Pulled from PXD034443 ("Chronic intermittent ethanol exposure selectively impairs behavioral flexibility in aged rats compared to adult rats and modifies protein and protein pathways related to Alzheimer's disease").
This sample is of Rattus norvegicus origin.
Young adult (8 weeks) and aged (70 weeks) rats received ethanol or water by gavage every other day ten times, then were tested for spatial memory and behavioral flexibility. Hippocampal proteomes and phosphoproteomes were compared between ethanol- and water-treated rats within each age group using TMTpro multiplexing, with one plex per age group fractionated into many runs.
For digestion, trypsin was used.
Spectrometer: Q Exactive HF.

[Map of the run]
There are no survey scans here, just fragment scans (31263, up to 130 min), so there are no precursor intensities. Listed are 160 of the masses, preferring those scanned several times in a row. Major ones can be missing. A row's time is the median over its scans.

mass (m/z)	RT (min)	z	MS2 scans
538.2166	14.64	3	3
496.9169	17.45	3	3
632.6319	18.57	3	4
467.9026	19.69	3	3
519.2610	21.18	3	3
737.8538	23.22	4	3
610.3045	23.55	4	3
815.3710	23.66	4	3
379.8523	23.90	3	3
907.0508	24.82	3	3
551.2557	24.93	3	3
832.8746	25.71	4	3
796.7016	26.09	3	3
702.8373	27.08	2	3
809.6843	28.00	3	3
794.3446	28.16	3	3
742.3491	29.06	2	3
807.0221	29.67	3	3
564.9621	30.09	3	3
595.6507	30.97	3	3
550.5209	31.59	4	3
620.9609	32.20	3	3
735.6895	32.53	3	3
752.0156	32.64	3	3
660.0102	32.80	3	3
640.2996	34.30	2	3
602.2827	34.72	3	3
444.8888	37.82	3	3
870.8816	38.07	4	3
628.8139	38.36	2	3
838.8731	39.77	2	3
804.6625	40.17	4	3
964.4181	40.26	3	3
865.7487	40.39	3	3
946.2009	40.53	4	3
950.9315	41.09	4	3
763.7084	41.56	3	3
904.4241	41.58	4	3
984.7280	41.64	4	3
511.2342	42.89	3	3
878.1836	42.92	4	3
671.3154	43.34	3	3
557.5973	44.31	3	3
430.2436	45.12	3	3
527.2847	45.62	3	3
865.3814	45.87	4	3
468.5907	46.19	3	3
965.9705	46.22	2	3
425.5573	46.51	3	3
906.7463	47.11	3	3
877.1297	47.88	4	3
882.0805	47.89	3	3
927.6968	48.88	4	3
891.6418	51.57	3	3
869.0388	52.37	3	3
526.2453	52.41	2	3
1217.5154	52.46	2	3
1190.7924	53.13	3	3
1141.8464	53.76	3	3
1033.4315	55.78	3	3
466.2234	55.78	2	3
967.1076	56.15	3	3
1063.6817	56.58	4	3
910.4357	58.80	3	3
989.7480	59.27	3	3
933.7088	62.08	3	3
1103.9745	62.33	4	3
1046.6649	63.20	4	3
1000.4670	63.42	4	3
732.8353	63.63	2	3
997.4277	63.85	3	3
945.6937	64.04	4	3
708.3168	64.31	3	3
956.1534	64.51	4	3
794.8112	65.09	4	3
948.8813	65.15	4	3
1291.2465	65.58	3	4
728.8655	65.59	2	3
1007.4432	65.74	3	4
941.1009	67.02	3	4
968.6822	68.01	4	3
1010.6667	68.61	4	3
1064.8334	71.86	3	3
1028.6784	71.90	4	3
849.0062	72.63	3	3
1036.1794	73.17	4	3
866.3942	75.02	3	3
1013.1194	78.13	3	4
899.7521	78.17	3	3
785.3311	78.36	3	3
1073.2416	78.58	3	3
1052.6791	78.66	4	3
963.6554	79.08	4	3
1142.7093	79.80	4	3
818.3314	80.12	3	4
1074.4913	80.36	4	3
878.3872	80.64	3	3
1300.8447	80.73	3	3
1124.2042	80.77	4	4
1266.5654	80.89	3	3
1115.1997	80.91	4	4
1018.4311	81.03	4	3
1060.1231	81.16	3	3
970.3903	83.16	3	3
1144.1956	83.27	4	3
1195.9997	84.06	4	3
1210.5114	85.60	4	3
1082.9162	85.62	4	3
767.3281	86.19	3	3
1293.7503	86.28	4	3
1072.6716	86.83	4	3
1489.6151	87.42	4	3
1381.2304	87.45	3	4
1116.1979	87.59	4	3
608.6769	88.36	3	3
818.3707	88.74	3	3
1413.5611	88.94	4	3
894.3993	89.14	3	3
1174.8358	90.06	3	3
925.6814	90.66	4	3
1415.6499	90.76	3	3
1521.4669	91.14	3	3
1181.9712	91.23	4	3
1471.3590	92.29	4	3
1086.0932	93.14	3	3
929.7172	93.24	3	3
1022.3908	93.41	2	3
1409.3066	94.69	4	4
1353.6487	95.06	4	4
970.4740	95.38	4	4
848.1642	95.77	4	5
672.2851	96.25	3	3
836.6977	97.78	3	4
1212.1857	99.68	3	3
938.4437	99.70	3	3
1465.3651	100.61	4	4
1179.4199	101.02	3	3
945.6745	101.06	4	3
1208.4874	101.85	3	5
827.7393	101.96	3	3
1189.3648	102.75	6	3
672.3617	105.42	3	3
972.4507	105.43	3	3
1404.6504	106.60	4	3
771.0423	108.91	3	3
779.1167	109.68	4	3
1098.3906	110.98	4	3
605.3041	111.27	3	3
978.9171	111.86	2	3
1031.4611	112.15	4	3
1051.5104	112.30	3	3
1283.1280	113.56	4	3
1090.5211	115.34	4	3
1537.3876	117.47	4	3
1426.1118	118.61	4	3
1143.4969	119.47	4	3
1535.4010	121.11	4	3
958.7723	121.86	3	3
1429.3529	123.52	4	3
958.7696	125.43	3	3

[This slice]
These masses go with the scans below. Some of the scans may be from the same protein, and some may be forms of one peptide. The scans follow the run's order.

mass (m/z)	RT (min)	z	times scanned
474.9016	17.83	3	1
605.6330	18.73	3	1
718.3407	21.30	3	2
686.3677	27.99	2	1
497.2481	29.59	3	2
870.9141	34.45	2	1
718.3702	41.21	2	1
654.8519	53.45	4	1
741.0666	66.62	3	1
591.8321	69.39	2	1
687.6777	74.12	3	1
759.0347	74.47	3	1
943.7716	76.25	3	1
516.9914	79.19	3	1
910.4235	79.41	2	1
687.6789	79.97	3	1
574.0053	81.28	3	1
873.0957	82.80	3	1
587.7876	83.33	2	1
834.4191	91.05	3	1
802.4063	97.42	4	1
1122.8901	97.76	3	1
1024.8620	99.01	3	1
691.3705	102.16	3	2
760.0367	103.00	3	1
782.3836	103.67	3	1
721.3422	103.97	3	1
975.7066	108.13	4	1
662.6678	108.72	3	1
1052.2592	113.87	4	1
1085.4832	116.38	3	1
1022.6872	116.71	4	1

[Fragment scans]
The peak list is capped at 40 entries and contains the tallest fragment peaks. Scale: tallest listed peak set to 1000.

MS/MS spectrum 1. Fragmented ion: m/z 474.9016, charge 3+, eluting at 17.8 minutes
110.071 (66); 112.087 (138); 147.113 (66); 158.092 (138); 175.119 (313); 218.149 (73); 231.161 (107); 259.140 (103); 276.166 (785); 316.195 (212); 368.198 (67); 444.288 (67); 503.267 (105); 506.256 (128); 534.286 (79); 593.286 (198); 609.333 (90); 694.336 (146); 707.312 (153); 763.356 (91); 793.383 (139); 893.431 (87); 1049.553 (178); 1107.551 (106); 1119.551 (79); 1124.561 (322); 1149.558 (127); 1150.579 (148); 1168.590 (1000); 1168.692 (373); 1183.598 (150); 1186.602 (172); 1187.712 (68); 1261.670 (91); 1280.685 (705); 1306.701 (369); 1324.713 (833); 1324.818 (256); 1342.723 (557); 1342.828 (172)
Matched peaks: y1 +R (175.119) | y2 +T (276.166) | y4 +TE (506.256) | y5 +S (593.286) | y6 +T (694.336) | b1++ +[+304.2071]-R (231.161) | y1-NH3 (158.092) | y2-NH3 (259.140) | y7-H3PO4 (763.356) | b3-H3PO4++ (316.195) | b7-H3PO4 (1049.553) | imm(R-NH3) (112.087)
Proposed peptide: [+304.2071]-RTS[+79.9663]TSTETR
Match probability: 0.90
Alternatives: [+304.2071]-RT[+79.9663]STSTETR, 0.10

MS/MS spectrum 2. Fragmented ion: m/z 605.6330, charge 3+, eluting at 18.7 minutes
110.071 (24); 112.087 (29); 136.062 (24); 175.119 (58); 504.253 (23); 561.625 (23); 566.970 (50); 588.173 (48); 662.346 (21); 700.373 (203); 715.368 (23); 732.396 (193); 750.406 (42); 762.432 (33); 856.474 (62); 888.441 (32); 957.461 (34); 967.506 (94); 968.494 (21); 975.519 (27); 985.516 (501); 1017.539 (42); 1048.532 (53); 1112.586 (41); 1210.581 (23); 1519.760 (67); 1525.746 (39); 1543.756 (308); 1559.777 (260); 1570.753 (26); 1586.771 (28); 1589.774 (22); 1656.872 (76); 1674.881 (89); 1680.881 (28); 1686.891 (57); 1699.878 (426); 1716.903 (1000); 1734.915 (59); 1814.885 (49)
Matched peaks: y1 +R (175.119) | y5 (504.253) | y7 +PV (700.373) | y8 +R (856.474) | y9 +E (985.516) | y9-H2O (967.506) | y9-NH3 (968.494) | b4-H3PO4 (732.396) | b6-H3PO4 (1017.539) | precursor (1814.885) | imm(R-NH3) (112.087)
Proposed peptide: [+304.2071]-RS[+79.9663]SDERPVSGQGR
Match probability: 0.70
Alternatives: [+304.2071]-RSS[+79.9663]DERPVSGQGR, 0.20

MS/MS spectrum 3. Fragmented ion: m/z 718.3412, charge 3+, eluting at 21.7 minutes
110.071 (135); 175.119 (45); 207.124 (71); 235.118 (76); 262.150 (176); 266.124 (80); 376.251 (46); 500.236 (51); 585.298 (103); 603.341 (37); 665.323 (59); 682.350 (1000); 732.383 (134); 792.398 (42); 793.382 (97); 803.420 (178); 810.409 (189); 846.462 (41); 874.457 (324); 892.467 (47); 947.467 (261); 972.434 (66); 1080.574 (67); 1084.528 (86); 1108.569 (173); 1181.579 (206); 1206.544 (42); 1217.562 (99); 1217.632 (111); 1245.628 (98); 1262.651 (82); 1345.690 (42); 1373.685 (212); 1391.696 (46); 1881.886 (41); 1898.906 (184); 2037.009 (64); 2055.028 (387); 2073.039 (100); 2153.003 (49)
Matched peaks: y1 +R (175.119) | y2 +S (262.150) | y5 +PPE (585.298) | y6 +P (682.350) | y7 +Q (810.409) | y8 +H (947.467) | y9 +H (1084.528) | y10 +P (1181.579) | b1 +[+304.2071]-A (376.251) | b7 (972.434) | b9 +PH (1206.544) | y6-NH3 (665.323) | y7-H2O (792.398) | y7-NH3 (793.382) | b4-H3PO4 (603.341) | b5-H3PO4 (732.383) | b6-H3PO4 (803.420) | b7-H3PO4 (874.457) | b9-H3PO4 (1108.569) | b10-H3PO4 (1245.628) | b11-H3PO4 (1373.685) | precursor (2153.003) | internal PH-CO (207.124) | internal PH (235.118) | internal HQ (266.124) | internal PHHQ (500.236) | imm(H) (110.071)
Proposed peptide: [+304.2071]-AASS[+79.9663]EAAPHHQPPPESR
Match probability: 0.55
Alternatives: [+304.2071]-AAS[+79.9663]SEAAPHHQPPPESR, 0.45

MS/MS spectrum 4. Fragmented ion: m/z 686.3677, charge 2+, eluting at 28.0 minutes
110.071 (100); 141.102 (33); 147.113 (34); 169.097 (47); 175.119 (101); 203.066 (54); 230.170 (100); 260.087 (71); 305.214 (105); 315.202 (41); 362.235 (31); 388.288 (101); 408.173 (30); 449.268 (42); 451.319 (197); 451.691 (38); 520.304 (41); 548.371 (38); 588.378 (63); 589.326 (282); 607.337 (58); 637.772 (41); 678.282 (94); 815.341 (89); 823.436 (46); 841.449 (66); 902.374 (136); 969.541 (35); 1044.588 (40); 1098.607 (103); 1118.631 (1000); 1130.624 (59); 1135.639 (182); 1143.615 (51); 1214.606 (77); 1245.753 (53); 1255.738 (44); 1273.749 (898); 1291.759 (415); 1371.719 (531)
Matched peaks: y1 +K[+304.2071] (451.319) | y2 +H (588.378) | b1 +[+304.2071]-G (362.235) | b2 +S (449.268) | b3 +A (520.304) | b4-H3PO4 (589.326) | b6-H3PO4 (823.436) | precursor (1371.719) | imm(H) (110.071) | whole tag (305.214)
Proposed peptide: [+304.2071]-GSAS[+79.9663]PHK[+304.2071]
Match probability: 0.90
Alternatives: n/a

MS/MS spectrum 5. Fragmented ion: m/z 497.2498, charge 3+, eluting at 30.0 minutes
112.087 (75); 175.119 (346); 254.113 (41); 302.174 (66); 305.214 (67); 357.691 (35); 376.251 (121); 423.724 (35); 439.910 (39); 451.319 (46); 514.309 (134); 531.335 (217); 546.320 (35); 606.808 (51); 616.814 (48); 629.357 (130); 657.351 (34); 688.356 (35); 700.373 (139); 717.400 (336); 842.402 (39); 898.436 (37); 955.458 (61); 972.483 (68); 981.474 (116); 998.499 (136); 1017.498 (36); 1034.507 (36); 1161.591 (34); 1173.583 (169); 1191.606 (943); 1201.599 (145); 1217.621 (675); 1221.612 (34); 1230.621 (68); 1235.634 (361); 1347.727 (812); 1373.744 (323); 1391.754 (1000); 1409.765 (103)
Matched peaks: y1 +R (175.119) | y4 +SLR (531.335) | y6 +GE (717.400) | y7++ +E (423.724) | b1 +[+304.2071]-A (376.251) | y4-NH3 (514.309) | y6-NH3 (700.373) | b3-H3PO4 (546.320) | imm(R-NH3) (112.087) | whole tag (305.214)
Proposed peptide: [+304.2071]-ATS[+79.9663]EGESLRR
Match probability: 0.70
Alternatives: [+304.2071]-AT[+79.9663]SEGESLRR, 0.30

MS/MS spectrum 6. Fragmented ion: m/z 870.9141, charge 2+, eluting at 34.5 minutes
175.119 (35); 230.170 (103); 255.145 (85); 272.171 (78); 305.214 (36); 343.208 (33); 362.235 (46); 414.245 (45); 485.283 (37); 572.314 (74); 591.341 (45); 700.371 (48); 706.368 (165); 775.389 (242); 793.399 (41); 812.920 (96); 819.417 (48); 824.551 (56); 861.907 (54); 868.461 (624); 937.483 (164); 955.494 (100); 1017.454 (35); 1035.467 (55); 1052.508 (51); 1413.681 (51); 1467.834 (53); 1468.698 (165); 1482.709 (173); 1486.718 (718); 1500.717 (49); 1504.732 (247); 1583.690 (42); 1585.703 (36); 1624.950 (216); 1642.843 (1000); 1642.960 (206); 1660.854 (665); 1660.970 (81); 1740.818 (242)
Matched peaks: y1 +R (175.119) | y2 +P (272.171) | y3 +A (343.208) | y4 +A (414.245) | y5 +A (485.283) | y6 +S (572.314) | y7 +Q (700.371) | y9 +PA (868.461) | y10 +S[+79.9663] (1035.467) | b1 +[+304.2071]-G (362.235) | b3 +TQ (591.341) | b4 +D (706.368) | y2-NH3 (255.145) | y10-H3PO4 (937.483) | y10-H2O (1017.454) | y11-H3PO4 (1052.508) | b5-H3PO4 (775.389) | precursor-H2O++ (861.907) | precursor (1740.818) | whole tag (305.214)
Proposed peptide: [+304.2071]-GTQDS[+79.9663]PAQSAAAPR
Match probability: 0.99
Alternatives: n/a

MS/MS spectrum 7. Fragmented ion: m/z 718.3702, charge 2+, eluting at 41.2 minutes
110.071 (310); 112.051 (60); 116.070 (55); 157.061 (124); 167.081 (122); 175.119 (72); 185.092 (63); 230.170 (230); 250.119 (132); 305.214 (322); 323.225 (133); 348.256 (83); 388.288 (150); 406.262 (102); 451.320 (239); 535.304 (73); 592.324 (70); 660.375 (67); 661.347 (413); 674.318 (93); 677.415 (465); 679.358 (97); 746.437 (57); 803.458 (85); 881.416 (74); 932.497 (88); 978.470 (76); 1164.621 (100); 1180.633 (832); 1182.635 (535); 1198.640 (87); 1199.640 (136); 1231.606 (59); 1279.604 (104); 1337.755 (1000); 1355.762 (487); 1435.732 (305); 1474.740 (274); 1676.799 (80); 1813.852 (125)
Matched peaks: y1 +K[+304.2071] (451.320) | y3 +PE (677.415) | b1 +[+304.2071]-T (406.262) | b2 +E (535.304) | b3 +G (592.324) | y4-H3PO4 (746.437) | y5-H3PO4 (803.458) | y6-H3PO4 (932.497) | b4-H3PO4 (661.347) | precursor (1435.732) | whole tag (305.214)
Proposed peptide: [+304.2071]-TEGS[+79.9663]PEK[+304.2071]
Match probability: 0.99
Alternatives: n/a

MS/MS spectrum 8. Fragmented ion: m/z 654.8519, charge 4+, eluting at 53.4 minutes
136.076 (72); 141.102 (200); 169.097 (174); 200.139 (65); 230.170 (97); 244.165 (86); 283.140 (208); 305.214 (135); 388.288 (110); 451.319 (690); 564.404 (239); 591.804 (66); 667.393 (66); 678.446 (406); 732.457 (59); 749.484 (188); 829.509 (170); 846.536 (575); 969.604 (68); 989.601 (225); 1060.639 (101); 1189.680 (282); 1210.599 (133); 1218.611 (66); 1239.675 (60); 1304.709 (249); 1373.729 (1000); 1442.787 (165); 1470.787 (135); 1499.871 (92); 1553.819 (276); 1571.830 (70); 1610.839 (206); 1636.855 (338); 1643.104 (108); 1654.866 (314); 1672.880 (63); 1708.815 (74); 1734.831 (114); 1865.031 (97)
Matched peaks: y1 +K[+304.2071] (451.319) | y2 +L (564.404) | y3 +N (678.446) | y4 +A (749.484) | y5 +P (846.536) | b3 +[+304.2071]-HK[+304.2071]D (989.601) | b4 +A (1060.639) | b5 +E (1189.680) | b6 +N[+0.9840] (1304.709) | y4-NH3 (732.457) | y5-NH3 (829.509) | b7-H3PO4 (1373.729) | b8-H3PO4 (1470.787) | b9-H3PO4 (1571.830) | b10-H3PO4 (1672.880) | internal PA-CO (141.102) | internal PA (169.097) | internal PAN (283.140) | whole tag (305.214)
Proposed peptide: [+304.2071]-HK[+304.2071]DAEN[+0.9840]S[+79.9663]PTTPANLK[+304.2071]
Match probability: 0.90
Alternatives: n/a

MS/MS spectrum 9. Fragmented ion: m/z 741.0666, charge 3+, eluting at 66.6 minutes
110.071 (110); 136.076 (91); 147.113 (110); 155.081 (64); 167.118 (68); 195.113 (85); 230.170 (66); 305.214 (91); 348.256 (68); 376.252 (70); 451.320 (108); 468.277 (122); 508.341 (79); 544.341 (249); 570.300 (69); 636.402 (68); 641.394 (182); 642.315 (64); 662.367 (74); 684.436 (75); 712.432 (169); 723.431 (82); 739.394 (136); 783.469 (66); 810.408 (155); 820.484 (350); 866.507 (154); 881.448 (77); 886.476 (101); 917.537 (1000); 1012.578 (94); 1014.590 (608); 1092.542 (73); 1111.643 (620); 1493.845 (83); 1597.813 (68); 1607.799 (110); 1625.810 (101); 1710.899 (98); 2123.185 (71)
Matched peaks: y1 +K[+304.2071] (451.320) | y2 +G (508.341) | y4 +GA (636.402) | y5 +S (723.431) | y6 +P (820.484) | y7 +P (917.537) | y8 +P (1014.590) | y9 +P (1111.643) | b1 +[+304.2071]-A (376.252) | b3 +VS[+79.9663] (642.315) | b5 +PA (810.408) | b6 +A (881.448) | y11-NH3++ (662.367) | b3-H3PO4 (544.341) | b4-H3PO4 (641.394) | b5-H3PO4 (712.432) | b6-H3PO4 (783.469) | b8-H3PO4 (1012.578) | b8-H2O (1092.542) | a1 (348.256) | internal PP-CO (167.118) | internal PP (195.113) | whole tag (305.214)
Proposed peptide: [+304.2071]-AVS[+79.9663]PAATQPPPPSGAGK[+304.2071]
Match probability: 0.99
Alternatives: n/a

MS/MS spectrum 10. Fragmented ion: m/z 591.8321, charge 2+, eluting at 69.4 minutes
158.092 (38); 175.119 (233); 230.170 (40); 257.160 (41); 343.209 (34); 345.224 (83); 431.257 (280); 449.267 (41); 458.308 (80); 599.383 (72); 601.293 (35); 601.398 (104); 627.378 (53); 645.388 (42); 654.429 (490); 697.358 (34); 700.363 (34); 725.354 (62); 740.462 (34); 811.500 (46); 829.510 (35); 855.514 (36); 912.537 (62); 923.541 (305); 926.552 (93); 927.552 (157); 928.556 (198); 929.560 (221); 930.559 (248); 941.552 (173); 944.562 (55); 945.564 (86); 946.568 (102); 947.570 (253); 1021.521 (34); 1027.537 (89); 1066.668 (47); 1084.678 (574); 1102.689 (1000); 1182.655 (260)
Matched peaks: y1 +R (175.119) | y3 +AV (345.224) | y4 +L (458.308) | y6 +PV (654.429) | b4 (725.354) | y1-NH3 (158.092) | y2-NH3 (257.160) | b2-H3PO4 (431.257) | b4-H3PO4 (627.378) | b5-H3PO4 (740.462) | b6-H3PO4 (811.500) | a4 (697.358) | precursor (1182.655)
Proposed peptide: [+304.2071]-GS[+79.9663]PVLAVR
Match probability: 0.99
Alternatives: n/a

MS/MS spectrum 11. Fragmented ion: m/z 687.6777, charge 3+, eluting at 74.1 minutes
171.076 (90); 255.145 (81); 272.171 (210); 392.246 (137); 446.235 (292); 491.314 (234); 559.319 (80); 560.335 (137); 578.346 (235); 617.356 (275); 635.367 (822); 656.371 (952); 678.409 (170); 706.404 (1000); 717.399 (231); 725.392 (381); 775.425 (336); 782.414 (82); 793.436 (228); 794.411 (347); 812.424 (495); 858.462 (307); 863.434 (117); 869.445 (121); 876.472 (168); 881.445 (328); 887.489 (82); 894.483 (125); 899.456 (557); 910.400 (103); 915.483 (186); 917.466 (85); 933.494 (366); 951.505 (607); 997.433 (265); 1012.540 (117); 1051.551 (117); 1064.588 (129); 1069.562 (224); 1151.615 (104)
Matched peaks: y2 +PR (272.171) | y4 +SS (446.235) | y5 +L (559.319) | y6 +P (656.371) | y8 +SS[+79.9663] (910.400) | y9 +S (997.433) | b1 +[+304.2071]-S (392.246) | b2 +V (491.314) | b3 +S (578.346) | b4 +G (635.367) | b5 +A (706.404) | b6 +S (793.436) | b7 +T (894.483) | b8 +G (951.505) | b9 +L (1064.588) | b10 +S (1151.615) | y2-NH3 (255.145) | y7-H3PO4 (725.392) | y8-H3PO4 (812.424) | y9-H3PO4 (899.456) | y10-H3PO4 (1012.540) | y11-H3PO4 (1069.562) | b3-H2O (560.335) | b4-H2O (617.356) | b6-H2O (775.425) | b7-H2O (876.472) | b8-H2O (933.494) | a5 (678.409)
Proposed peptide: [+304.2071]-SVSGASTGLSSS[+79.9663]PLSSPR
Match probability: 0.98
Alternatives: n/a

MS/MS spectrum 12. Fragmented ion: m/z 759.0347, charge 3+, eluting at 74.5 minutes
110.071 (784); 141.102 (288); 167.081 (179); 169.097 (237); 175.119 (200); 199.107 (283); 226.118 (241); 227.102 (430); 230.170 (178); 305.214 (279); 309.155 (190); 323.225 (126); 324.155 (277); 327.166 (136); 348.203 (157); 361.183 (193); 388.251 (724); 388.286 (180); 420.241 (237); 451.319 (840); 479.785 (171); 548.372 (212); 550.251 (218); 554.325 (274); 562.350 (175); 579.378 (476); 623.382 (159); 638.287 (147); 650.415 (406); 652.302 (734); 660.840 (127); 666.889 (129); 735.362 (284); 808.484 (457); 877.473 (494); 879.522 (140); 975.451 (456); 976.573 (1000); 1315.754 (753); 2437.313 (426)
Matched peaks: y1 +K[+304.2071] (451.319) | y2 +Q (579.378) | y3 +A (650.415) | y5 +GT (808.484) | y6 +A (879.522) | y7 +P (976.573) | y2-NH3 (562.350) | y7-H2O++ (479.785) | b3-H3PO4 (652.302) | b6-H3PO4 (975.451) | internal PAG (226.118) | internal PPE (324.155) | internal PAGT (327.166) | internal PPEPE (550.251) | whole tag (305.214)
Proposed peptide: [+304.2071]-T[+79.9663]PS[+79.9663]PPEPEPAGTAQK[+304.2071]
Match probability: 0.99
Alternatives: n/a

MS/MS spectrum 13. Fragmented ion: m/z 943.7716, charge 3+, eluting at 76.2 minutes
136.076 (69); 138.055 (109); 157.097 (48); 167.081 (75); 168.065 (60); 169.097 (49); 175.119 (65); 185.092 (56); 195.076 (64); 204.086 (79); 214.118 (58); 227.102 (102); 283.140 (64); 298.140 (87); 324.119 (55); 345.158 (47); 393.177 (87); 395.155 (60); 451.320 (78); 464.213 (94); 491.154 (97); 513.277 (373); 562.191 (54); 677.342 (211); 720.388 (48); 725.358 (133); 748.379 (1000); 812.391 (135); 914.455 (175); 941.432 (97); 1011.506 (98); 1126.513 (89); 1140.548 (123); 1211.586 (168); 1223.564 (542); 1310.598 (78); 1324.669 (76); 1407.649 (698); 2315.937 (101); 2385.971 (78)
Matched peaks: y1 +R (175.119) | y5 (513.277) | y7 +PD (725.358) | y8 +S (812.391) | y9 +E (941.432) | y11 +GQ (1126.513) | y12 +P (1223.564) | y13 +S (1310.598) | y14 +P (1407.649) | b3 +[+304.2071]-DQE (677.342) | b4 +A (748.379) | b6-H3PO4 (914.455) | b7-H3PO4 (1011.506) | b8-H3PO4 (1140.548) | b9-H3PO4 (1211.586) | b10-H3PO4 (1324.669) | a4 (720.388) | internal PS-CO (157.097) | internal PS-H2O (167.081) | internal AP (169.097) | internal PS (185.092) | internal PE (227.102) | internal PGQ (283.140) | internal EAP (298.140) | internal PS[+79.9663]PE (491.154) | internal PS[+79.9663]PEA (562.191)
Proposed peptide: [+304.2071]-DQEAPS[+79.9663]PEALPSPGQESPDGPSPR
Match probability: 0.99
Alternatives: n/a

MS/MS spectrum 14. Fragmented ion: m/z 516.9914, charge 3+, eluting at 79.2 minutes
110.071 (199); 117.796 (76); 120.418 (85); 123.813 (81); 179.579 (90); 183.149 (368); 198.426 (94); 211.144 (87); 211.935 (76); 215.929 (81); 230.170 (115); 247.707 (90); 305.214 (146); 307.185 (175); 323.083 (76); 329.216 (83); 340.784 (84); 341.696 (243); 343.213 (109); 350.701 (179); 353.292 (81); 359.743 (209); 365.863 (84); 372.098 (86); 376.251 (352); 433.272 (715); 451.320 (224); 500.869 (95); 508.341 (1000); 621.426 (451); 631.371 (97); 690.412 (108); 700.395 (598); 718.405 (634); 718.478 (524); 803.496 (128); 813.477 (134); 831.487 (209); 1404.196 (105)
Matched peaks: y1 +K[+304.2071] (451.320) | y2 +G (508.341) | y3 +L (621.426) | y4 +P (718.478) | y4++ (359.743) | b1 +[+304.2071]-A (376.251) | b2 +G (433.272) | b4 +PT (631.371) | b5 +S (718.405) | b6 +L (831.487) | b5-H2O (700.395) | b6-H2O (813.477) | a5 (690.412) | a6 (803.496) | internal LP-CO (183.149) | internal LP (211.144) | whole tag (305.214)
Proposed peptide: [+304.2071]-AGPTSLPLGK[+304.2071]
Match probability: 0.99
Alternatives: n/a

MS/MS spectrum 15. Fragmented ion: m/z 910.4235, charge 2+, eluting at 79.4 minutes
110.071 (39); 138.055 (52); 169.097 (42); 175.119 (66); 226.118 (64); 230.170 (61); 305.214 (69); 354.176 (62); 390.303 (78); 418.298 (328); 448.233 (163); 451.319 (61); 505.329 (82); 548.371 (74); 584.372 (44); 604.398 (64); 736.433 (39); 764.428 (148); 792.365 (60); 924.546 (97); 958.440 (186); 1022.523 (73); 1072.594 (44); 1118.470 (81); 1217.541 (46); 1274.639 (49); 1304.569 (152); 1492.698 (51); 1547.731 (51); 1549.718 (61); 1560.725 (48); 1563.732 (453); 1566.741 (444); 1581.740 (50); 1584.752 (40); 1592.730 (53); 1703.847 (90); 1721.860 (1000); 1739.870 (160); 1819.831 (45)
Matched peaks: y1 +R (175.119) | y3 +IC[+57.0215] (448.233) | y6 +TQD (792.365) | b1 +[+304.2071]-L (418.298) | b2 +S (505.329) | b3 +V (604.398) | b4 +C[+57.0215] (764.428) | y8-H3PO4 (958.440) | y9-H3PO4 (1118.470) | y10-H3PO4 (1217.541) | y11-H3PO4 (1304.569) | b9-H3PO4 (1274.639) | a1 (390.303) | a4 (736.433) | precursor (1819.831) | whole tag (305.214)
Proposed peptide: [+304.2071]-LSVC[+57.0215]PS[+79.9663]TQDIC[+57.0215]R
Match probability: 0.95
Alternatives: n/a

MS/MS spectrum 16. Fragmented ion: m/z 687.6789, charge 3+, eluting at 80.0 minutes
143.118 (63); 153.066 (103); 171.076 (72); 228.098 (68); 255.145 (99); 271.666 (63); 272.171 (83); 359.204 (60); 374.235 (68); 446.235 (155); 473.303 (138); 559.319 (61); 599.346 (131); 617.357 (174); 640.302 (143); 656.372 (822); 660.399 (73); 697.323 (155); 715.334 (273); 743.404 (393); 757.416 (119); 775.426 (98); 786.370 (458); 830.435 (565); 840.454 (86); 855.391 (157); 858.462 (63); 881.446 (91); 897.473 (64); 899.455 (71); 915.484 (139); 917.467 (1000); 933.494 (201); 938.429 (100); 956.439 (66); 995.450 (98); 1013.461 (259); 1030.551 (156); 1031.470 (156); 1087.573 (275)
Same precursor as scan 11, but 6 min later. A modification may sit on another residue here, which would move the fragments between the two sites. Shared peaks include scan 11's y2, y4, y5 and y6.
Matched peaks: y2 +PR (272.171) | y3 +S (359.204) | y4 +S (446.235) | y5 +L (559.319) | y6 +P (656.372) | y7 +S (743.404) | y8 +S (830.435) | y9 +S (917.467) | y10 +L (1030.551) | y11 +G (1087.573) | b4 (715.334) | b5 +A (786.370) | b8 +STG (1031.470) | y2-NH3 (255.145) | y9-H2O (899.455) | b2-H3PO4 (473.303) | b3-H2O (640.302) | b4-H3PO4 (617.357) | b4-H2O (697.323) | b6-H3PO4 (775.426) | b6-H2O (855.391) | b7-H2O (956.439) | b8-H3PO4 (933.494) | b8-H2O (1013.461)
Proposed peptide: [+304.2071]-S[+79.9663]VSGASTGLSSSPLSSPR
Match probability: 0.98
Alternatives: n/a

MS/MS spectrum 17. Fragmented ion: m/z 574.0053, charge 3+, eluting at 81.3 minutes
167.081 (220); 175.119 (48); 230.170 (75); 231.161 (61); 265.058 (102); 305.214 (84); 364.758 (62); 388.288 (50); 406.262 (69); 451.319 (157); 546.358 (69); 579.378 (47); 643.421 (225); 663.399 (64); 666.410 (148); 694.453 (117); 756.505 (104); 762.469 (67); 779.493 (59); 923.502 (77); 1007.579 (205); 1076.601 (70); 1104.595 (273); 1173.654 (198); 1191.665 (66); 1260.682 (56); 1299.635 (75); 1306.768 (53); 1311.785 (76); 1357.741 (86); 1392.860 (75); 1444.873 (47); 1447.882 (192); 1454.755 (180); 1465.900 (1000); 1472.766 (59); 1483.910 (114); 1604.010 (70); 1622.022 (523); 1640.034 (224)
Matched peaks: y1 +K[+304.2071] (451.319) | y2 +Q (579.378) | y3 +S (666.410) | y4 +L (779.493) | b1++ +[+304.2071]-R (231.161) | y4-NH3 (762.469) | b3-H3PO4 (643.421) | b4-H3PO4 (756.505) | b5-H2O (923.502) | whole tag (305.214)
Proposed peptide: [+304.2071]-RLS[+79.9663]LSLSQK[+304.2071]
Match probability: 0.80
Alternatives: [+304.2071]-RLSLS[+79.9663]LSQK[+304.2071], 0.15

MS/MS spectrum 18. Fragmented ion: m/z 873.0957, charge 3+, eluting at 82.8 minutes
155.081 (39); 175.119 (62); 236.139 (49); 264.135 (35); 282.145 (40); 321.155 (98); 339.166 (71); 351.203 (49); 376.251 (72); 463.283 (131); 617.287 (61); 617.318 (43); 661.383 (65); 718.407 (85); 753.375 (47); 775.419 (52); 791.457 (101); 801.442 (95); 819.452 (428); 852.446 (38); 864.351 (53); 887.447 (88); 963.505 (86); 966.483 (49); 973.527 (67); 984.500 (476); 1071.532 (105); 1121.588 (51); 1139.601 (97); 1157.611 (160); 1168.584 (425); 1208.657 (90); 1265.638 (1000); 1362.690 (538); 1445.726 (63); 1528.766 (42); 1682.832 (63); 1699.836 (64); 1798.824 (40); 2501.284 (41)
Matched peaks: y1 +R (175.119) | y6 (617.318) | y10 (887.447) | y11 +P (984.500) | y12 +S (1071.532) | y13 +P (1168.584) | y14 +P (1265.638) | y15 +P (1362.690) | y19 (1798.824) | b1 +[+304.2071]-A (376.251) | b2 +S (463.283) | b4 +PT (661.383) | b5 +G (718.407) | b6 +T (819.452) | b8 +PG (973.527) | y16-H3PO4 (1445.726) | b6-H2O (801.442) | b10-H3PO4 (1157.611) | a6 (791.457) | internal PG (155.081) | internal PPS-H2O (264.135) | internal PPS (282.145) | internal PSPG (339.166)
Proposed peptide: [+304.2071]-ASPTGTPGTT[+79.9663]PPPSPGGGVGGAAWR
Match probability: 0.85
Alternatives: [+304.2071]-ASPTGTPGT[+79.9663]TPPPSPGGGVGGAAWR, 0.10

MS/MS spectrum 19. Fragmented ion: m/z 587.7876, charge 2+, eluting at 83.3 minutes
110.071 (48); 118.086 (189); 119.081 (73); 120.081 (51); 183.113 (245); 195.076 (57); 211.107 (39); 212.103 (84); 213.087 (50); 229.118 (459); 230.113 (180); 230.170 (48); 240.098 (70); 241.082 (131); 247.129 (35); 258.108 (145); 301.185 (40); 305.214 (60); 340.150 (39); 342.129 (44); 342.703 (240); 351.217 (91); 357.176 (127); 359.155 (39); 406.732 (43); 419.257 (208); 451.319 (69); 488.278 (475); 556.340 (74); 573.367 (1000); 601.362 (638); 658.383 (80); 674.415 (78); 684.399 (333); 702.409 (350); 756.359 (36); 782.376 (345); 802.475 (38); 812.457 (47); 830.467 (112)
Matched peaks: y1 +V (118.086) | y2 +E (247.129) | b1 +[+304.2071]-N (419.257) | y2-H2O (229.118) | y3-H2O (357.176) | b2-H3PO4 (488.278) | b3-H3PO4 (601.362) | b4-H3PO4 (702.409) | b4-H2O (782.376) | b5-H3PO4 (830.467) | internal TQ-H2O (212.103) | internal TQ (230.113) | internal QE-H2O (240.098) | internal QE (258.108) | internal TQE (359.155) | whole tag (305.214)
Proposed peptide: [+304.2071]-NS[+79.9663]LTQEV
Match probability: 0.99
Alternatives: n/a

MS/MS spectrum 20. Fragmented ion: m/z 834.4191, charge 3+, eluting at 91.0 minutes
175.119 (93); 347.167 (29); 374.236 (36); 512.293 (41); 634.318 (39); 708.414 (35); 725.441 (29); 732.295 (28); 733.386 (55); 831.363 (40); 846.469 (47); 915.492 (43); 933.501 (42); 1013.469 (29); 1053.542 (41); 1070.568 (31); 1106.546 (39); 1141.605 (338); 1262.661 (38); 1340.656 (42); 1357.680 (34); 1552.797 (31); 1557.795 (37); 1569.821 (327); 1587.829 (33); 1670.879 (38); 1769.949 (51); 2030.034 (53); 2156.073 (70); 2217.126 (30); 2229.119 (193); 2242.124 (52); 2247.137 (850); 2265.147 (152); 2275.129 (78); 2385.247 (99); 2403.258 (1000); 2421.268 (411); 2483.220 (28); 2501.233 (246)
Matched peaks: y1 +R (175.119) | y6 (725.441) | y11 (1070.568) | y12 +A (1141.605) | y14 +TD (1357.680) | y16 +SI (1557.795) | y17 +L (1670.879) | y18 +V (1769.949) | y20 +ME (2030.034) | b3 +[+304.2071]-S[+79.9663]ME (732.295) | b4 +V (831.363) | y4-NH3 (512.293) | y6-NH3 (708.414) | y11-NH3 (1053.542) | y14-NH3 (1340.656) | b3-H3PO4 (634.318) | b4-H3PO4 (733.386) | b5-H3PO4 (846.469) | b6-H3PO4 (933.501) | b6-H2O (1013.469) | b9-H3PO4 (1262.661) | precursor (2501.233)
Proposed peptide: [+304.2071]-S[+79.9663]MEVLSITDAGSGGSPVPTRR
Match probability: 0.99
Alternatives: n/a

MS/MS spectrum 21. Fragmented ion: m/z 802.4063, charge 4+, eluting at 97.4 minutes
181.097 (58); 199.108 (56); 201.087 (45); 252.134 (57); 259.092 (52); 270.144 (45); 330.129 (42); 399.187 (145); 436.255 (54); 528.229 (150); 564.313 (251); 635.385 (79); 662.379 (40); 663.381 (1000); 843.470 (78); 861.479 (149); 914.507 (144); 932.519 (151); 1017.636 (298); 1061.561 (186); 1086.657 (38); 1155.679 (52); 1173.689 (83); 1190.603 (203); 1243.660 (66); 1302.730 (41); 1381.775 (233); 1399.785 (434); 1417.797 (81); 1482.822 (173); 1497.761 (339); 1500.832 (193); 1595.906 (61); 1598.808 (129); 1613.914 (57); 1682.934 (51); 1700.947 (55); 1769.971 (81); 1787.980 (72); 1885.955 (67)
Matched peaks: y6 (1017.636) | y10 (1497.761) | y11 +T (1598.808) | y14 +SSL (1885.955) | b1 +[+304.2071]-M (436.255) | b2 +Q (564.313) | b3 +V (663.381) | b5 +PT (861.479) | b6 +A (932.519) | b7 +E (1061.561) | b8 +E (1190.603) | y7-H3PO4 (1086.657) | y8-H3PO4 (1173.689) | y9-H3PO4 (1302.730) | y10-H3PO4 (1399.785) | y11-H3PO4 (1500.832) | y12-H3PO4 (1613.914) | y13-H3PO4 (1700.947) | y14-H3PO4 (1787.980) | b5-H2O (843.470) | b6-H2O (914.507) | a3 (635.385) | internal PT-H2O (181.097) | internal PT (199.108) | internal AE (201.087) | internal PTA-H2O (252.134) | internal EE (259.092) | internal PTA (270.144) | internal AEE (330.129) | internal PTAE (399.187) | internal PTAEE (528.229)
Proposed peptide: [+304.2071]-MQVPTAEEMSSLTPESS[+79.9663]PELAK[+304.2071]R
Match probability: 0.90
Alternatives: [+304.2071]-MQVPTAEEMSSLTPES[+79.9663]SPELAK[+304.2071]R, 0.05

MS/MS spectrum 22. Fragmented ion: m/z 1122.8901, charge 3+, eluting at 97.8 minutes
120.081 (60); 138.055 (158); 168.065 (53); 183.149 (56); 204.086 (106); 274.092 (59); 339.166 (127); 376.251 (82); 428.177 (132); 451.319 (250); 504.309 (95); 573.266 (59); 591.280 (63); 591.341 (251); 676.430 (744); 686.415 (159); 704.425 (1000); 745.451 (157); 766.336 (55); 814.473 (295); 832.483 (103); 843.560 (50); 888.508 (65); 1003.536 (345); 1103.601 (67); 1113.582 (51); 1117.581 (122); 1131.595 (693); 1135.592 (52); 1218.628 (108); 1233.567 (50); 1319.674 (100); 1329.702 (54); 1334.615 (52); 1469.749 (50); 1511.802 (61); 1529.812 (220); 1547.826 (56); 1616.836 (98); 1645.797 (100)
Matched peaks: y1 +K[+304.2071] (451.319) | y3 +PQ (676.430) | y8 (1233.567) | y9 +T (1334.615) | y12 +PLT (1645.797) | b1 +[+304.2071]-A (376.251) | b2 +Q (504.309) | b3 +S (591.341) | b4 +L (704.425) | b6 +PS (888.508) | b7 +D (1003.536) | b8 +Q (1131.595) | b10 +PT (1329.702) | y4-H3PO4 (745.451) | y5-H3PO4 (832.483) | y8-H3PO4 (1135.592) | y12-H3PO4 (1547.826) | b4-H2O (686.415) | b8-H2O (1113.582) | b12-H2O (1469.749) | a8 (1103.601) | internal PSDQ (428.177) | internal PTGTFS (591.280) | imm(F) (120.081)
Proposed peptide: [+304.2071]-AQSLPSDQPTGTFSPLTTSDTSS[+79.9663]PQK[+304.2071]
Match probability: 0.95
Alternatives: n/a

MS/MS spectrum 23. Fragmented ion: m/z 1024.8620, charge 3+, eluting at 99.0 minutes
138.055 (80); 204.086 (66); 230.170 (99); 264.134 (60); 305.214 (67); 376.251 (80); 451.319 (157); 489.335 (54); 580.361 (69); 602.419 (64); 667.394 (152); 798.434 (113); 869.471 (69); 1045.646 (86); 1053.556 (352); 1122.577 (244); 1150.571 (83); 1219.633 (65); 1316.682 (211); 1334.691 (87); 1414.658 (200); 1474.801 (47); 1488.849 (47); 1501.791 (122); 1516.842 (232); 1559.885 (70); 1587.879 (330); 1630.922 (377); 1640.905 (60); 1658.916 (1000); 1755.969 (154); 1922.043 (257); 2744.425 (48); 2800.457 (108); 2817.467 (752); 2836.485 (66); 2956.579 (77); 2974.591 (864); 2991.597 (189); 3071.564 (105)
Matched peaks: y1 +K[+304.2071] (451.319) | y2 +E (580.361) | y3 +S (667.394) | y4 +M (798.434) | y5 +A (869.471) | y7 +PS (1053.556) | y10 +PPS[+79.9663] (1414.658) | b1 +[+304.2071]-A (376.251) | b2 +L (489.335) | b3 +L (602.419) | b6 +TWR (1045.646) | b11 (1516.842) | b12 +A (1587.879) | b13 +A (1658.916) | b14 +P (1755.969) | y8-H3PO4 (1122.577) | y9-H3PO4 (1219.633) | y10-H3PO4 (1316.682) | b13-H2O (1640.905) | b16-H3PO4 (1922.043) | a11 (1488.849) | a12 (1559.885) | a13 (1630.922) | whole tag (305.214)
Proposed peptide: [+304.2071]-ALLTWRPTSGEAAPPS[+79.9663]PSAMSEK[+304.2071]
Match probability: 0.98
Alternatives: n/a

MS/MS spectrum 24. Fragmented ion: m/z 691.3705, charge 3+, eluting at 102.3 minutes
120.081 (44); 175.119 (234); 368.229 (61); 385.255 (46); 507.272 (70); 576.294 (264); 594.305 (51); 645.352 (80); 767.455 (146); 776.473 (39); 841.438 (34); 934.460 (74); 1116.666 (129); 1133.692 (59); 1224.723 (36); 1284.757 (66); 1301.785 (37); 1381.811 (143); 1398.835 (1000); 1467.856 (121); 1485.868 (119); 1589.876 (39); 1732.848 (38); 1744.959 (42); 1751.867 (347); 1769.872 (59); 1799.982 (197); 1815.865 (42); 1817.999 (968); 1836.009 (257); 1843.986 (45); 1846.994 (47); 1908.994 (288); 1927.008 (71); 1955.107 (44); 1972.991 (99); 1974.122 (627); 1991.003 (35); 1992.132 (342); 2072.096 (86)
Matched peaks: y1 +R (175.119) | y3 +PL (385.255) | y6 +PWV (767.455) | y9 +PLR (1133.692) | y11 +PA (1301.785) | y12 +P (1398.835) | b2 +[+304.2071]-SD (507.272) | y3-NH3 (368.229) | y9-NH3 (1116.666) | y11-NH3 (1284.757) | y12-NH3 (1381.811) | y13-H3PO4 (1467.856) | b3-H3PO4 (576.294) | b6-H3PO4 (841.438) | b12-H3PO4 (1589.876) | precursor (2072.096)
Proposed peptide: [+304.2071]-SDS[+79.9663]PPAPLRPWVPLR
Match probability: 0.98
Alternatives: n/a

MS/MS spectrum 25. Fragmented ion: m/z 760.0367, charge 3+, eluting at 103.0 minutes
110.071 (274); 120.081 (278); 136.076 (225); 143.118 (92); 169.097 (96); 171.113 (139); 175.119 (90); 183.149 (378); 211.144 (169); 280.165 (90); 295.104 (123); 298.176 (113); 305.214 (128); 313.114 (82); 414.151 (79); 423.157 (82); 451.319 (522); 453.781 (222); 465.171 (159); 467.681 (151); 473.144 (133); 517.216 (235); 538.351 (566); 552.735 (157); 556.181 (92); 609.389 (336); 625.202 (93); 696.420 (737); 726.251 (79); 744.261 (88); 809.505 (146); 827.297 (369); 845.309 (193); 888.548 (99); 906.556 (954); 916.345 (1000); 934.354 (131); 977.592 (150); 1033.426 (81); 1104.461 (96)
Matched peaks: y1 +K[+304.2071] (451.319) | y2 +S (538.351) | y3 +A (609.389) | y4 +S (696.420) | y5 +L (809.505) | y6 +P (906.556) | y6++ (453.781) | y7 +A (977.592) | y6-H2O (888.548) | b3-H3PO4 (313.114) | b4-H3PO4 (473.144) | b9-H3PO4 (934.354) | b10-H3PO4 (1033.426) | b11-H3PO4 (1104.461) | internal AV-CO (143.118) | internal AP (169.097) | internal AV (171.113) | internal PL-CO (183.149) | internal PL (211.144) | internal PLS-H2O (280.165) | internal PLS (298.176) | whole tag (305.214)
Proposed peptide: [+42.0106]-S[+79.9663]SNC[+57.0215]TSTTAVAVAPLSASK[+304.2071]
Match probability: 0.65
Alternatives: [+42.0106]-SS[+79.9663]NC[+57.0215]TSTTAVAVAPLSASK[+304.2071], 0.30

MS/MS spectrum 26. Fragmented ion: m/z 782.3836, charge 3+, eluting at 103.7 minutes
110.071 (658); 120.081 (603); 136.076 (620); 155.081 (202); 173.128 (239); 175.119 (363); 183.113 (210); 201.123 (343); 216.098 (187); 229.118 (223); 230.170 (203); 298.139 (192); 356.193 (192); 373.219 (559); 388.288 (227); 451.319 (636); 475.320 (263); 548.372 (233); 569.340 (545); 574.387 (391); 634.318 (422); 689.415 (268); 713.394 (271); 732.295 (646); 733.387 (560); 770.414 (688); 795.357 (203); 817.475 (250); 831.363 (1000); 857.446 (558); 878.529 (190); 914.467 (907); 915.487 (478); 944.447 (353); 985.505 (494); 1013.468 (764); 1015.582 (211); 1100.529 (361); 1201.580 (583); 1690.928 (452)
Compared with scan 20, the neutral mass is about 156.11 Da lighter. Recurring here: scan 20's b3, b4 and y1. Shifted by that mass: scan 20's y6 to 569.340 (y5 here), y11 to 914.467 (y10 here), y12 to 985.505 (y11 here), y14 to 1201.580 (y13 here).
Matched peaks: y1 +R (175.119) | y3 +PT (373.219) | y5 +PV (569.340) | y7 +GS (713.394) | y8 +G (770.414) | y9 +S (857.446) | y10 +G (914.467) | y11 +A (985.505) | y12 +D (1100.529) | y13 +T (1201.580) | b3 +[+304.2071]-S[+79.9663]ME (732.295) | b4 +V (831.363) | b5 +L (944.447) | y3-NH3 (356.193) | b3-H3PO4 (634.318) | b4-H3PO4 (733.387) | b6-H2O (1013.468) | internal LS-CO (173.128) | internal LS-H2O (183.113) | internal LS (201.123) | internal AGS (216.098) | internal EV (229.118)
Proposed peptide: [+304.2071]-S[+79.9663]MEVLSITDAGSGGSPVPTR
Match probability: 0.99
Alternatives: n/a

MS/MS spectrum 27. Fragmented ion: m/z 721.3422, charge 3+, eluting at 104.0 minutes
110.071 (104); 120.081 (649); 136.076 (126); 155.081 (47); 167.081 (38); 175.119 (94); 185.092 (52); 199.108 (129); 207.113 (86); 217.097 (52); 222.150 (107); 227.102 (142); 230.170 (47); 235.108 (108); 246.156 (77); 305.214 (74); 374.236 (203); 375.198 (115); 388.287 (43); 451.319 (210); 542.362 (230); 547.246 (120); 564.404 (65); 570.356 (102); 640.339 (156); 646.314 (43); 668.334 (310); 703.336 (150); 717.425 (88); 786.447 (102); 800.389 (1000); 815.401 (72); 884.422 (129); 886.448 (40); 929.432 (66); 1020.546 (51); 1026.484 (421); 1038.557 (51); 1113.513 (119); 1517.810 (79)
Matched peaks: y1 +R (175.119) | y2 +A (246.156) | y3 +E (375.198) | y5 +GD (547.246) | y6 +V (646.314) | y7 +G (703.336) | y8 +P (800.389) | y9 +E (929.432) | y10 +P (1026.484) | y11 +S (1113.513) | b3 +[+304.2071]-S[+79.9663]PV (668.334) | b4 +F (815.401) | b3-H3PO4 (570.356) | b4-H3PO4 (717.425) | b5-H2O (884.422) | b7-H3PO4 (1038.557) | a3 (640.339) | internal PG (155.081) | internal SP-H2O (167.081) | internal SP (185.092) | internal PE-CO (199.108) | internal FS-CO (207.113) | internal FS-H2O (217.097) | internal PE (227.102) | internal FS (235.108) | imm(F) (120.081) | whole tag (305.214)
Proposed peptide: [+304.2071]-S[+79.9663]PVFSFSPEPGVGDEAR
Match probability: 0.99
Alternatives: n/a

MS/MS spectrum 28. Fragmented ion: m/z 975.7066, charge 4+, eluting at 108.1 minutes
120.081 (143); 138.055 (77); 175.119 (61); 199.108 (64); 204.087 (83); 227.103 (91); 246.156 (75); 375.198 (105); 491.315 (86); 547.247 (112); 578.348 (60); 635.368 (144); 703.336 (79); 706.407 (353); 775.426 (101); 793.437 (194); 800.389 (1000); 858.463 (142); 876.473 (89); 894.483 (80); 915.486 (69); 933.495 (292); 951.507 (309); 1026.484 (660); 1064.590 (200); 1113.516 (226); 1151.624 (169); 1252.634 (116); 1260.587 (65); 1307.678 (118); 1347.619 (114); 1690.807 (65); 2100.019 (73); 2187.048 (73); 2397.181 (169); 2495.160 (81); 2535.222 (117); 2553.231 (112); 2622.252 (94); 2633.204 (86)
Matched peaks: y1 +R (175.119) | y2 +A (246.156) | y3 +E (375.198) | y5 +GD (547.247) | y7 +GV (703.336) | y8 +P (800.389) | y10 +PE (1026.484) | y11 +S (1113.516) | y12 +F (1260.587) | y13 +S (1347.619) | y16 +PVF (1690.807) | y23 (2495.160) | b2 +[+304.2071]-SV (491.315) | b3 +S (578.348) | b4 +G (635.368) | b5 +A (706.407) | b6 +S (793.437) | b7 +T (894.483) | b8 +G (951.507) | b9 +L (1064.590) | b10 +S (1151.624) | y20-H3PO4 (2100.019) | y21-H3PO4 (2187.048) | y23-H3PO4 (2397.181) | b6-H2O (775.426) | b7-H2O (876.473) | b8-H2O (933.495) | b12-H3PO4 (1307.678) | internal PE-CO (199.108) | internal PE (227.103) | imm(F) (120.081)
Proposed peptide: [+304.2071]-SVSGASTGLSSS[+79.9663]PLSS[+79.9663]PRSPVFSFSPEPGVGDEAR
Match probability: 0.40
Alternatives: [+304.2071]-SVSGASTGLSSS[+79.9663]PLSSPRS[+79.9663]PVFSFSPEPGVGDEAR, 0.40

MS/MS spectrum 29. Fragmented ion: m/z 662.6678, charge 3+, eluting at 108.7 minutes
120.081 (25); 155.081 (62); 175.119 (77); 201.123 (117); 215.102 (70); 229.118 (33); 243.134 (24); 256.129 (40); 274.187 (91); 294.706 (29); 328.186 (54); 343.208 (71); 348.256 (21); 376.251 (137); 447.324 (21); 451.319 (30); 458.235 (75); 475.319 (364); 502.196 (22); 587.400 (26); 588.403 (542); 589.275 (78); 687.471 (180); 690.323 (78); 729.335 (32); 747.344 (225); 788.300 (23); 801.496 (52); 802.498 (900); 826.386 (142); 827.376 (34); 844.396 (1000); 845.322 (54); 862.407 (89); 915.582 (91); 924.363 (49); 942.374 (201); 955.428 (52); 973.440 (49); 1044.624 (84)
Matched peaks: y1 +R (175.119) | y2 +V (274.187) | y6 (788.300) | y7 +G (845.322) | y8 +P (942.374) | b1 +[+304.2071]-A (376.251) | b2 +V (475.319) | b3 +L (588.403) | b4 +V (687.471) | b5 +D (802.498) | b6 +L (915.582) | b7 +E (1044.624) | y3-H3PO4 (343.208) | y4-H3PO4 (458.235) | y5-H3PO4 (589.275) | y6-H3PO4 (690.323) | y7-H3PO4 (747.344) | y8-H3PO4 (844.396) | y8-H2O (924.363) | y9-H3PO4 (973.440) | a1 (348.256) | a2 (447.324) | internal PG (155.081) | internal DL-CO (201.123) | internal VD (215.102) | internal DL (229.118) | internal LE (243.134) | internal PGT (256.129) | internal LVD (328.186) | internal PGTMD (502.196)
Proposed peptide: [+304.2071]-AVLVDLEPGTMDS[+79.9663]VR
Match probability: 0.99
Alternatives: n/a

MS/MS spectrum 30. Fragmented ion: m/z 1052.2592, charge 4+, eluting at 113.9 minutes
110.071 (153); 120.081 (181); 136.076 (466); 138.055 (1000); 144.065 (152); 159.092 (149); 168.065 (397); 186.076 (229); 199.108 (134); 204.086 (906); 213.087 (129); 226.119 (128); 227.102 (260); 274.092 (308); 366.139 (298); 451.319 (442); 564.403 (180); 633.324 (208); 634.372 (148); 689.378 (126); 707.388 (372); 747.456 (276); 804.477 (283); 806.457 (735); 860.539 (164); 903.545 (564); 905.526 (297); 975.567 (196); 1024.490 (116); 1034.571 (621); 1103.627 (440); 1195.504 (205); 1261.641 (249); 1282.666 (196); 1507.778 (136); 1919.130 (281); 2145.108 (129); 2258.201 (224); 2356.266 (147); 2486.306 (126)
Matched peaks: b4 (707.388) | b5 +V (806.457) | b6 +V (905.526) | b7 +E (1034.571) | b17 (2145.108) | b18 +L (2258.201) | b20 +VE (2486.306) | b4-H2O (689.378) | imm(H) (110.071) | imm(Y) (136.076)
Proposed peptide: [+304.2071]-VSDTVVEPYNATLSVHQLVENTDETYC[+57.0215]IDNEALY
Match probability: 0.60
Alternatives: n/a

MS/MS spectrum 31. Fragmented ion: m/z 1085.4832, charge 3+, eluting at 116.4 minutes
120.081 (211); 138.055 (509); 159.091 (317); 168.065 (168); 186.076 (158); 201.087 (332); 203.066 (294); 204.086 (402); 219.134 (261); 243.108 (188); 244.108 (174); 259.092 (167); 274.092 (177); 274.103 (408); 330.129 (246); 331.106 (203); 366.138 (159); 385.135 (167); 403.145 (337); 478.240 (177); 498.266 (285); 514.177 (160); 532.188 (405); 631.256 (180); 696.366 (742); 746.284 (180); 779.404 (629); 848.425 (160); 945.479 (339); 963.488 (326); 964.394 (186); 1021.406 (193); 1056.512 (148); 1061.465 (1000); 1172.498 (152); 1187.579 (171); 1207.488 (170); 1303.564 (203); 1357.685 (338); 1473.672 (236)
Matched peaks: no assignments
Proposed peptide: unassigned

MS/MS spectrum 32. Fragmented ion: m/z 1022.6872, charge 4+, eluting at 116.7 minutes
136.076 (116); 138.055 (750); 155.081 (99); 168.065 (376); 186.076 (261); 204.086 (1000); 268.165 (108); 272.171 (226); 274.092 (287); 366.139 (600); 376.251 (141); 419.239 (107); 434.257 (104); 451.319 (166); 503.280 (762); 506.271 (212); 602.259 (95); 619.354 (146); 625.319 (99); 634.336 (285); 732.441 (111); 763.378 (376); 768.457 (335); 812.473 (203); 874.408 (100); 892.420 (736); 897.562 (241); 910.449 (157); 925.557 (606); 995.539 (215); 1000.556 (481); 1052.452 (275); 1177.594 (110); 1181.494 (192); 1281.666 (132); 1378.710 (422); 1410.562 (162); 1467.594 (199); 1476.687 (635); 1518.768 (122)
Matched peaks: y2 +PR (272.171) | y3 +F (419.239) | y4 +S (506.271) | y5 +L (619.354) | y6 +L (732.441) | y9 +PGN (1000.556) | y13 (1476.687) | b1 +[+304.2071]-A (376.251) | b3 +EE (634.336) | b4 +E (763.378) | b5 +E (892.420) | b6 +C[+57.0215] (1052.452) | b7 +E (1181.494) | b9 +ND (1410.562) | b10 +G (1467.594) | y12-H3PO4 (1281.666) | y13-H3PO4 (1378.710) | b5-H2O (874.408) | internal PG (155.081) | imm(Y) (136.076)
Proposed peptide: [+304.2071]-AEEEEC[+57.0215]ENDGVGGGLLC[+57.0215]S[+79.9663]YGTPPDS[+79.9663]PGNLLSFPR
Match probability: 0.55
Alternatives: [+304.2071]-AEEEEC[+57.0215]ENDGVGGGLLC[+57.0215]SYGT[+79.9663]PPDS[+79.9663]PGNLLSFPR, 0.20; [+304.2071]-AEEEEC[+57.0215]ENDGVGGGLLC[+57.0215]SY[+79.9663]GTPPDS[+79.9663]PGNLLSFPR, 0.15

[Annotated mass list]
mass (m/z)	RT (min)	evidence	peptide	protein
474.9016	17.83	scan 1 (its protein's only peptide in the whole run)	[+304.2071]-RTS[+79.9663]TSTETR (site uncertain)	Rps6ka5 (rests on one peptide)
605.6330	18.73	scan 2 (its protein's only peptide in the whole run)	[+304.2071]-RS[+79.9663]SDERPVSGQGR (site uncertain)	Snip1 (rests on one peptide)
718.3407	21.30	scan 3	[+304.2071]-AASS[+79.9663]EAAPHHQPPPESR (site uncertain)	Speg
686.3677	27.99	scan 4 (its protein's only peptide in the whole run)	[+304.2071]-GSAS[+79.9663]PHK[+304.2071]	Cxxc1 (rests on one peptide)
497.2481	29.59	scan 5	[+304.2071]-ATS[+79.9663]EGESLRR (site uncertain)	Speg
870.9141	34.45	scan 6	[+304.2071]-GTQDS[+79.9663]PAQSAAAPR	Speg
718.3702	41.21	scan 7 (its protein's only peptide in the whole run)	[+304.2071]-TEGS[+79.9663]PEK[+304.2071]	Mlh1 (rests on one peptide)
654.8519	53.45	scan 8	[+304.2071]-HK[+304.2071]DAEN[+0.9840]S[+79.9663]PTTPANLK[+304.2071]	Bcas1 (or a close relative)
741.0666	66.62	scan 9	[+304.2071]-AVS[+79.9663]PAATQPPPPSGAGK[+304.2071]	Speg
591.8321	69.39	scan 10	[+304.2071]-GS[+79.9663]PVLAVR	Speg
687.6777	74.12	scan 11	[+304.2071]-SVSGASTGLSSS[+79.9663]PLSSPR	Brsk1
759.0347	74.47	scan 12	[+304.2071]-T[+79.9663]PS[+79.9663]PPEPEPAGTAQK[+304.2071]	Bcas1 (or a close relative)
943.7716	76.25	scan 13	[+304.2071]-DQEAPS[+79.9663]PEALPSPGQESPDGPSPR	Speg
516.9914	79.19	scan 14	[+304.2071]-AGPTSLPLGK[+304.2071]	Bcas1 (or a close relative)
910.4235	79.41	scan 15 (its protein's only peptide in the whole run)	[+304.2071]-LSVC[+57.0215]PS[+79.9663]TQDIC[+57.0215]R	Marchf1 (rests on one peptide)
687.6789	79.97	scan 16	[+304.2071]-S[+79.9663]VSGASTGLSSSPLSSPR	Brsk1
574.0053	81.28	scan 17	[+304.2071]-RLS[+79.9663]LSLSQK[+304.2071] (site uncertain)	Speg
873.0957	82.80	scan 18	[+304.2071]-ASPTGTPGTT[+79.9663]PPPSPGGGVGGAAWR (site uncertain)	Brsk1
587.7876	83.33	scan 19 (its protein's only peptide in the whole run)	[+304.2071]-NS[+79.9663]LTQEV	Cr1l (rests on one peptide)
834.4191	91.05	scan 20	[+304.2071]-S[+79.9663]MEVLSITDAGSGGSPVPTRR	Brsk1
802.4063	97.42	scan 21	[+304.2071]-MQVPTAEEMSSLTPESS[+79.9663]PELAK[+304.2071]R (site uncertain)	Brsk1
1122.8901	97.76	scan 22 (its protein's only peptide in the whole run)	[+304.2071]-AQSLPSDQPTGTFSPLTTSDTSS[+79.9663]PQK[+304.2071]	Pak6 (rests on one peptide)
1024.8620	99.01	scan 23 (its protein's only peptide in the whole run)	[+304.2071]-ALLTWRPTSGEAAPPS[+79.9663]PSAMSEK[+304.2071]	Arfgef1 (rests on one peptide)
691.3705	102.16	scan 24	[+304.2071]-SDS[+79.9663]PPAPLRPWVPLR	Speg
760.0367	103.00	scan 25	[+42.0106]-S[+79.9663]SNC[+57.0215]TSTTAVAVAPLSASK[+304.2071] (site uncertain)	Pip4k2b
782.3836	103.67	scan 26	[+304.2071]-S[+79.9663]MEVLSITDAGSGGSPVPTR	Brsk1
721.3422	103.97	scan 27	[+304.2071]-S[+79.9663]PVFSFSPEPGVGDEAR	Brsk1
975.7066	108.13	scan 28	[+304.2071]-SVSGASTGLSSS[+79.9663]PLSS[+79.9663]PRSPVFSFSPEPGVGDEAR (site uncertain)	Brsk1
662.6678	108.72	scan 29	[+304.2071]-AVLVDLEPGTMDS[+79.9663]VR	Tubb4b
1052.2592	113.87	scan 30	[+304.2071]-VSDTVVEPYNATLSVHQLVENTDETYC[+57.0215]IDNEALY (uncertain)	Tubb4b (or a close relative), if the peptide is right
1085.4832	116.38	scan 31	unlabelled	-
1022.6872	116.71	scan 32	[+304.2071]-AEEEEC[+57.0215]ENDGVGGGLLC[+57.0215]S[+79.9663]YGTPPDS[+79.9663]PGNLLSFPR (site uncertain)	Pip4k2b

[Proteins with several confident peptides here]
- Scans 3, 5, 6, 9, 10, 13, 17 and 24: 8 peptides of Striated muscle-specific serine/threonine-protein kinase (Speg, Q63638). These scans cover residues 421-435, 552-568, 1988-2011, 2112-2128, 2408-2416, 2447-2454, 2494-2503 and 2770-2783 of its 3259 residues.
- Scans 8, 12 and 14: 3 peptides of Isoform 3 of Breast carcinoma-amplified sequence 1 homolog (Bcas1, Q3ZB98-3). These scans cover residues 353-367, 411-420 and 447-461 of its 556 residues. Each could also come from a close relative.
- Scans 11, 16, 18, 20, 21, 26, 27 and 28: 7 peptides of Serine/threonine-protein kinase BRSK1 (Brsk1, B2DD29). These scans cover residues 399-419, 432-466, 526-550 and 571-593 of its 778 residues.
- Scans 25 and 32: 2 peptides of Phosphatidylinositol 5-phosphate 4-kinase type-2 beta (Pip4k2b, O88377). These scans cover residues 2-20 and 302-335 of its 416 residues.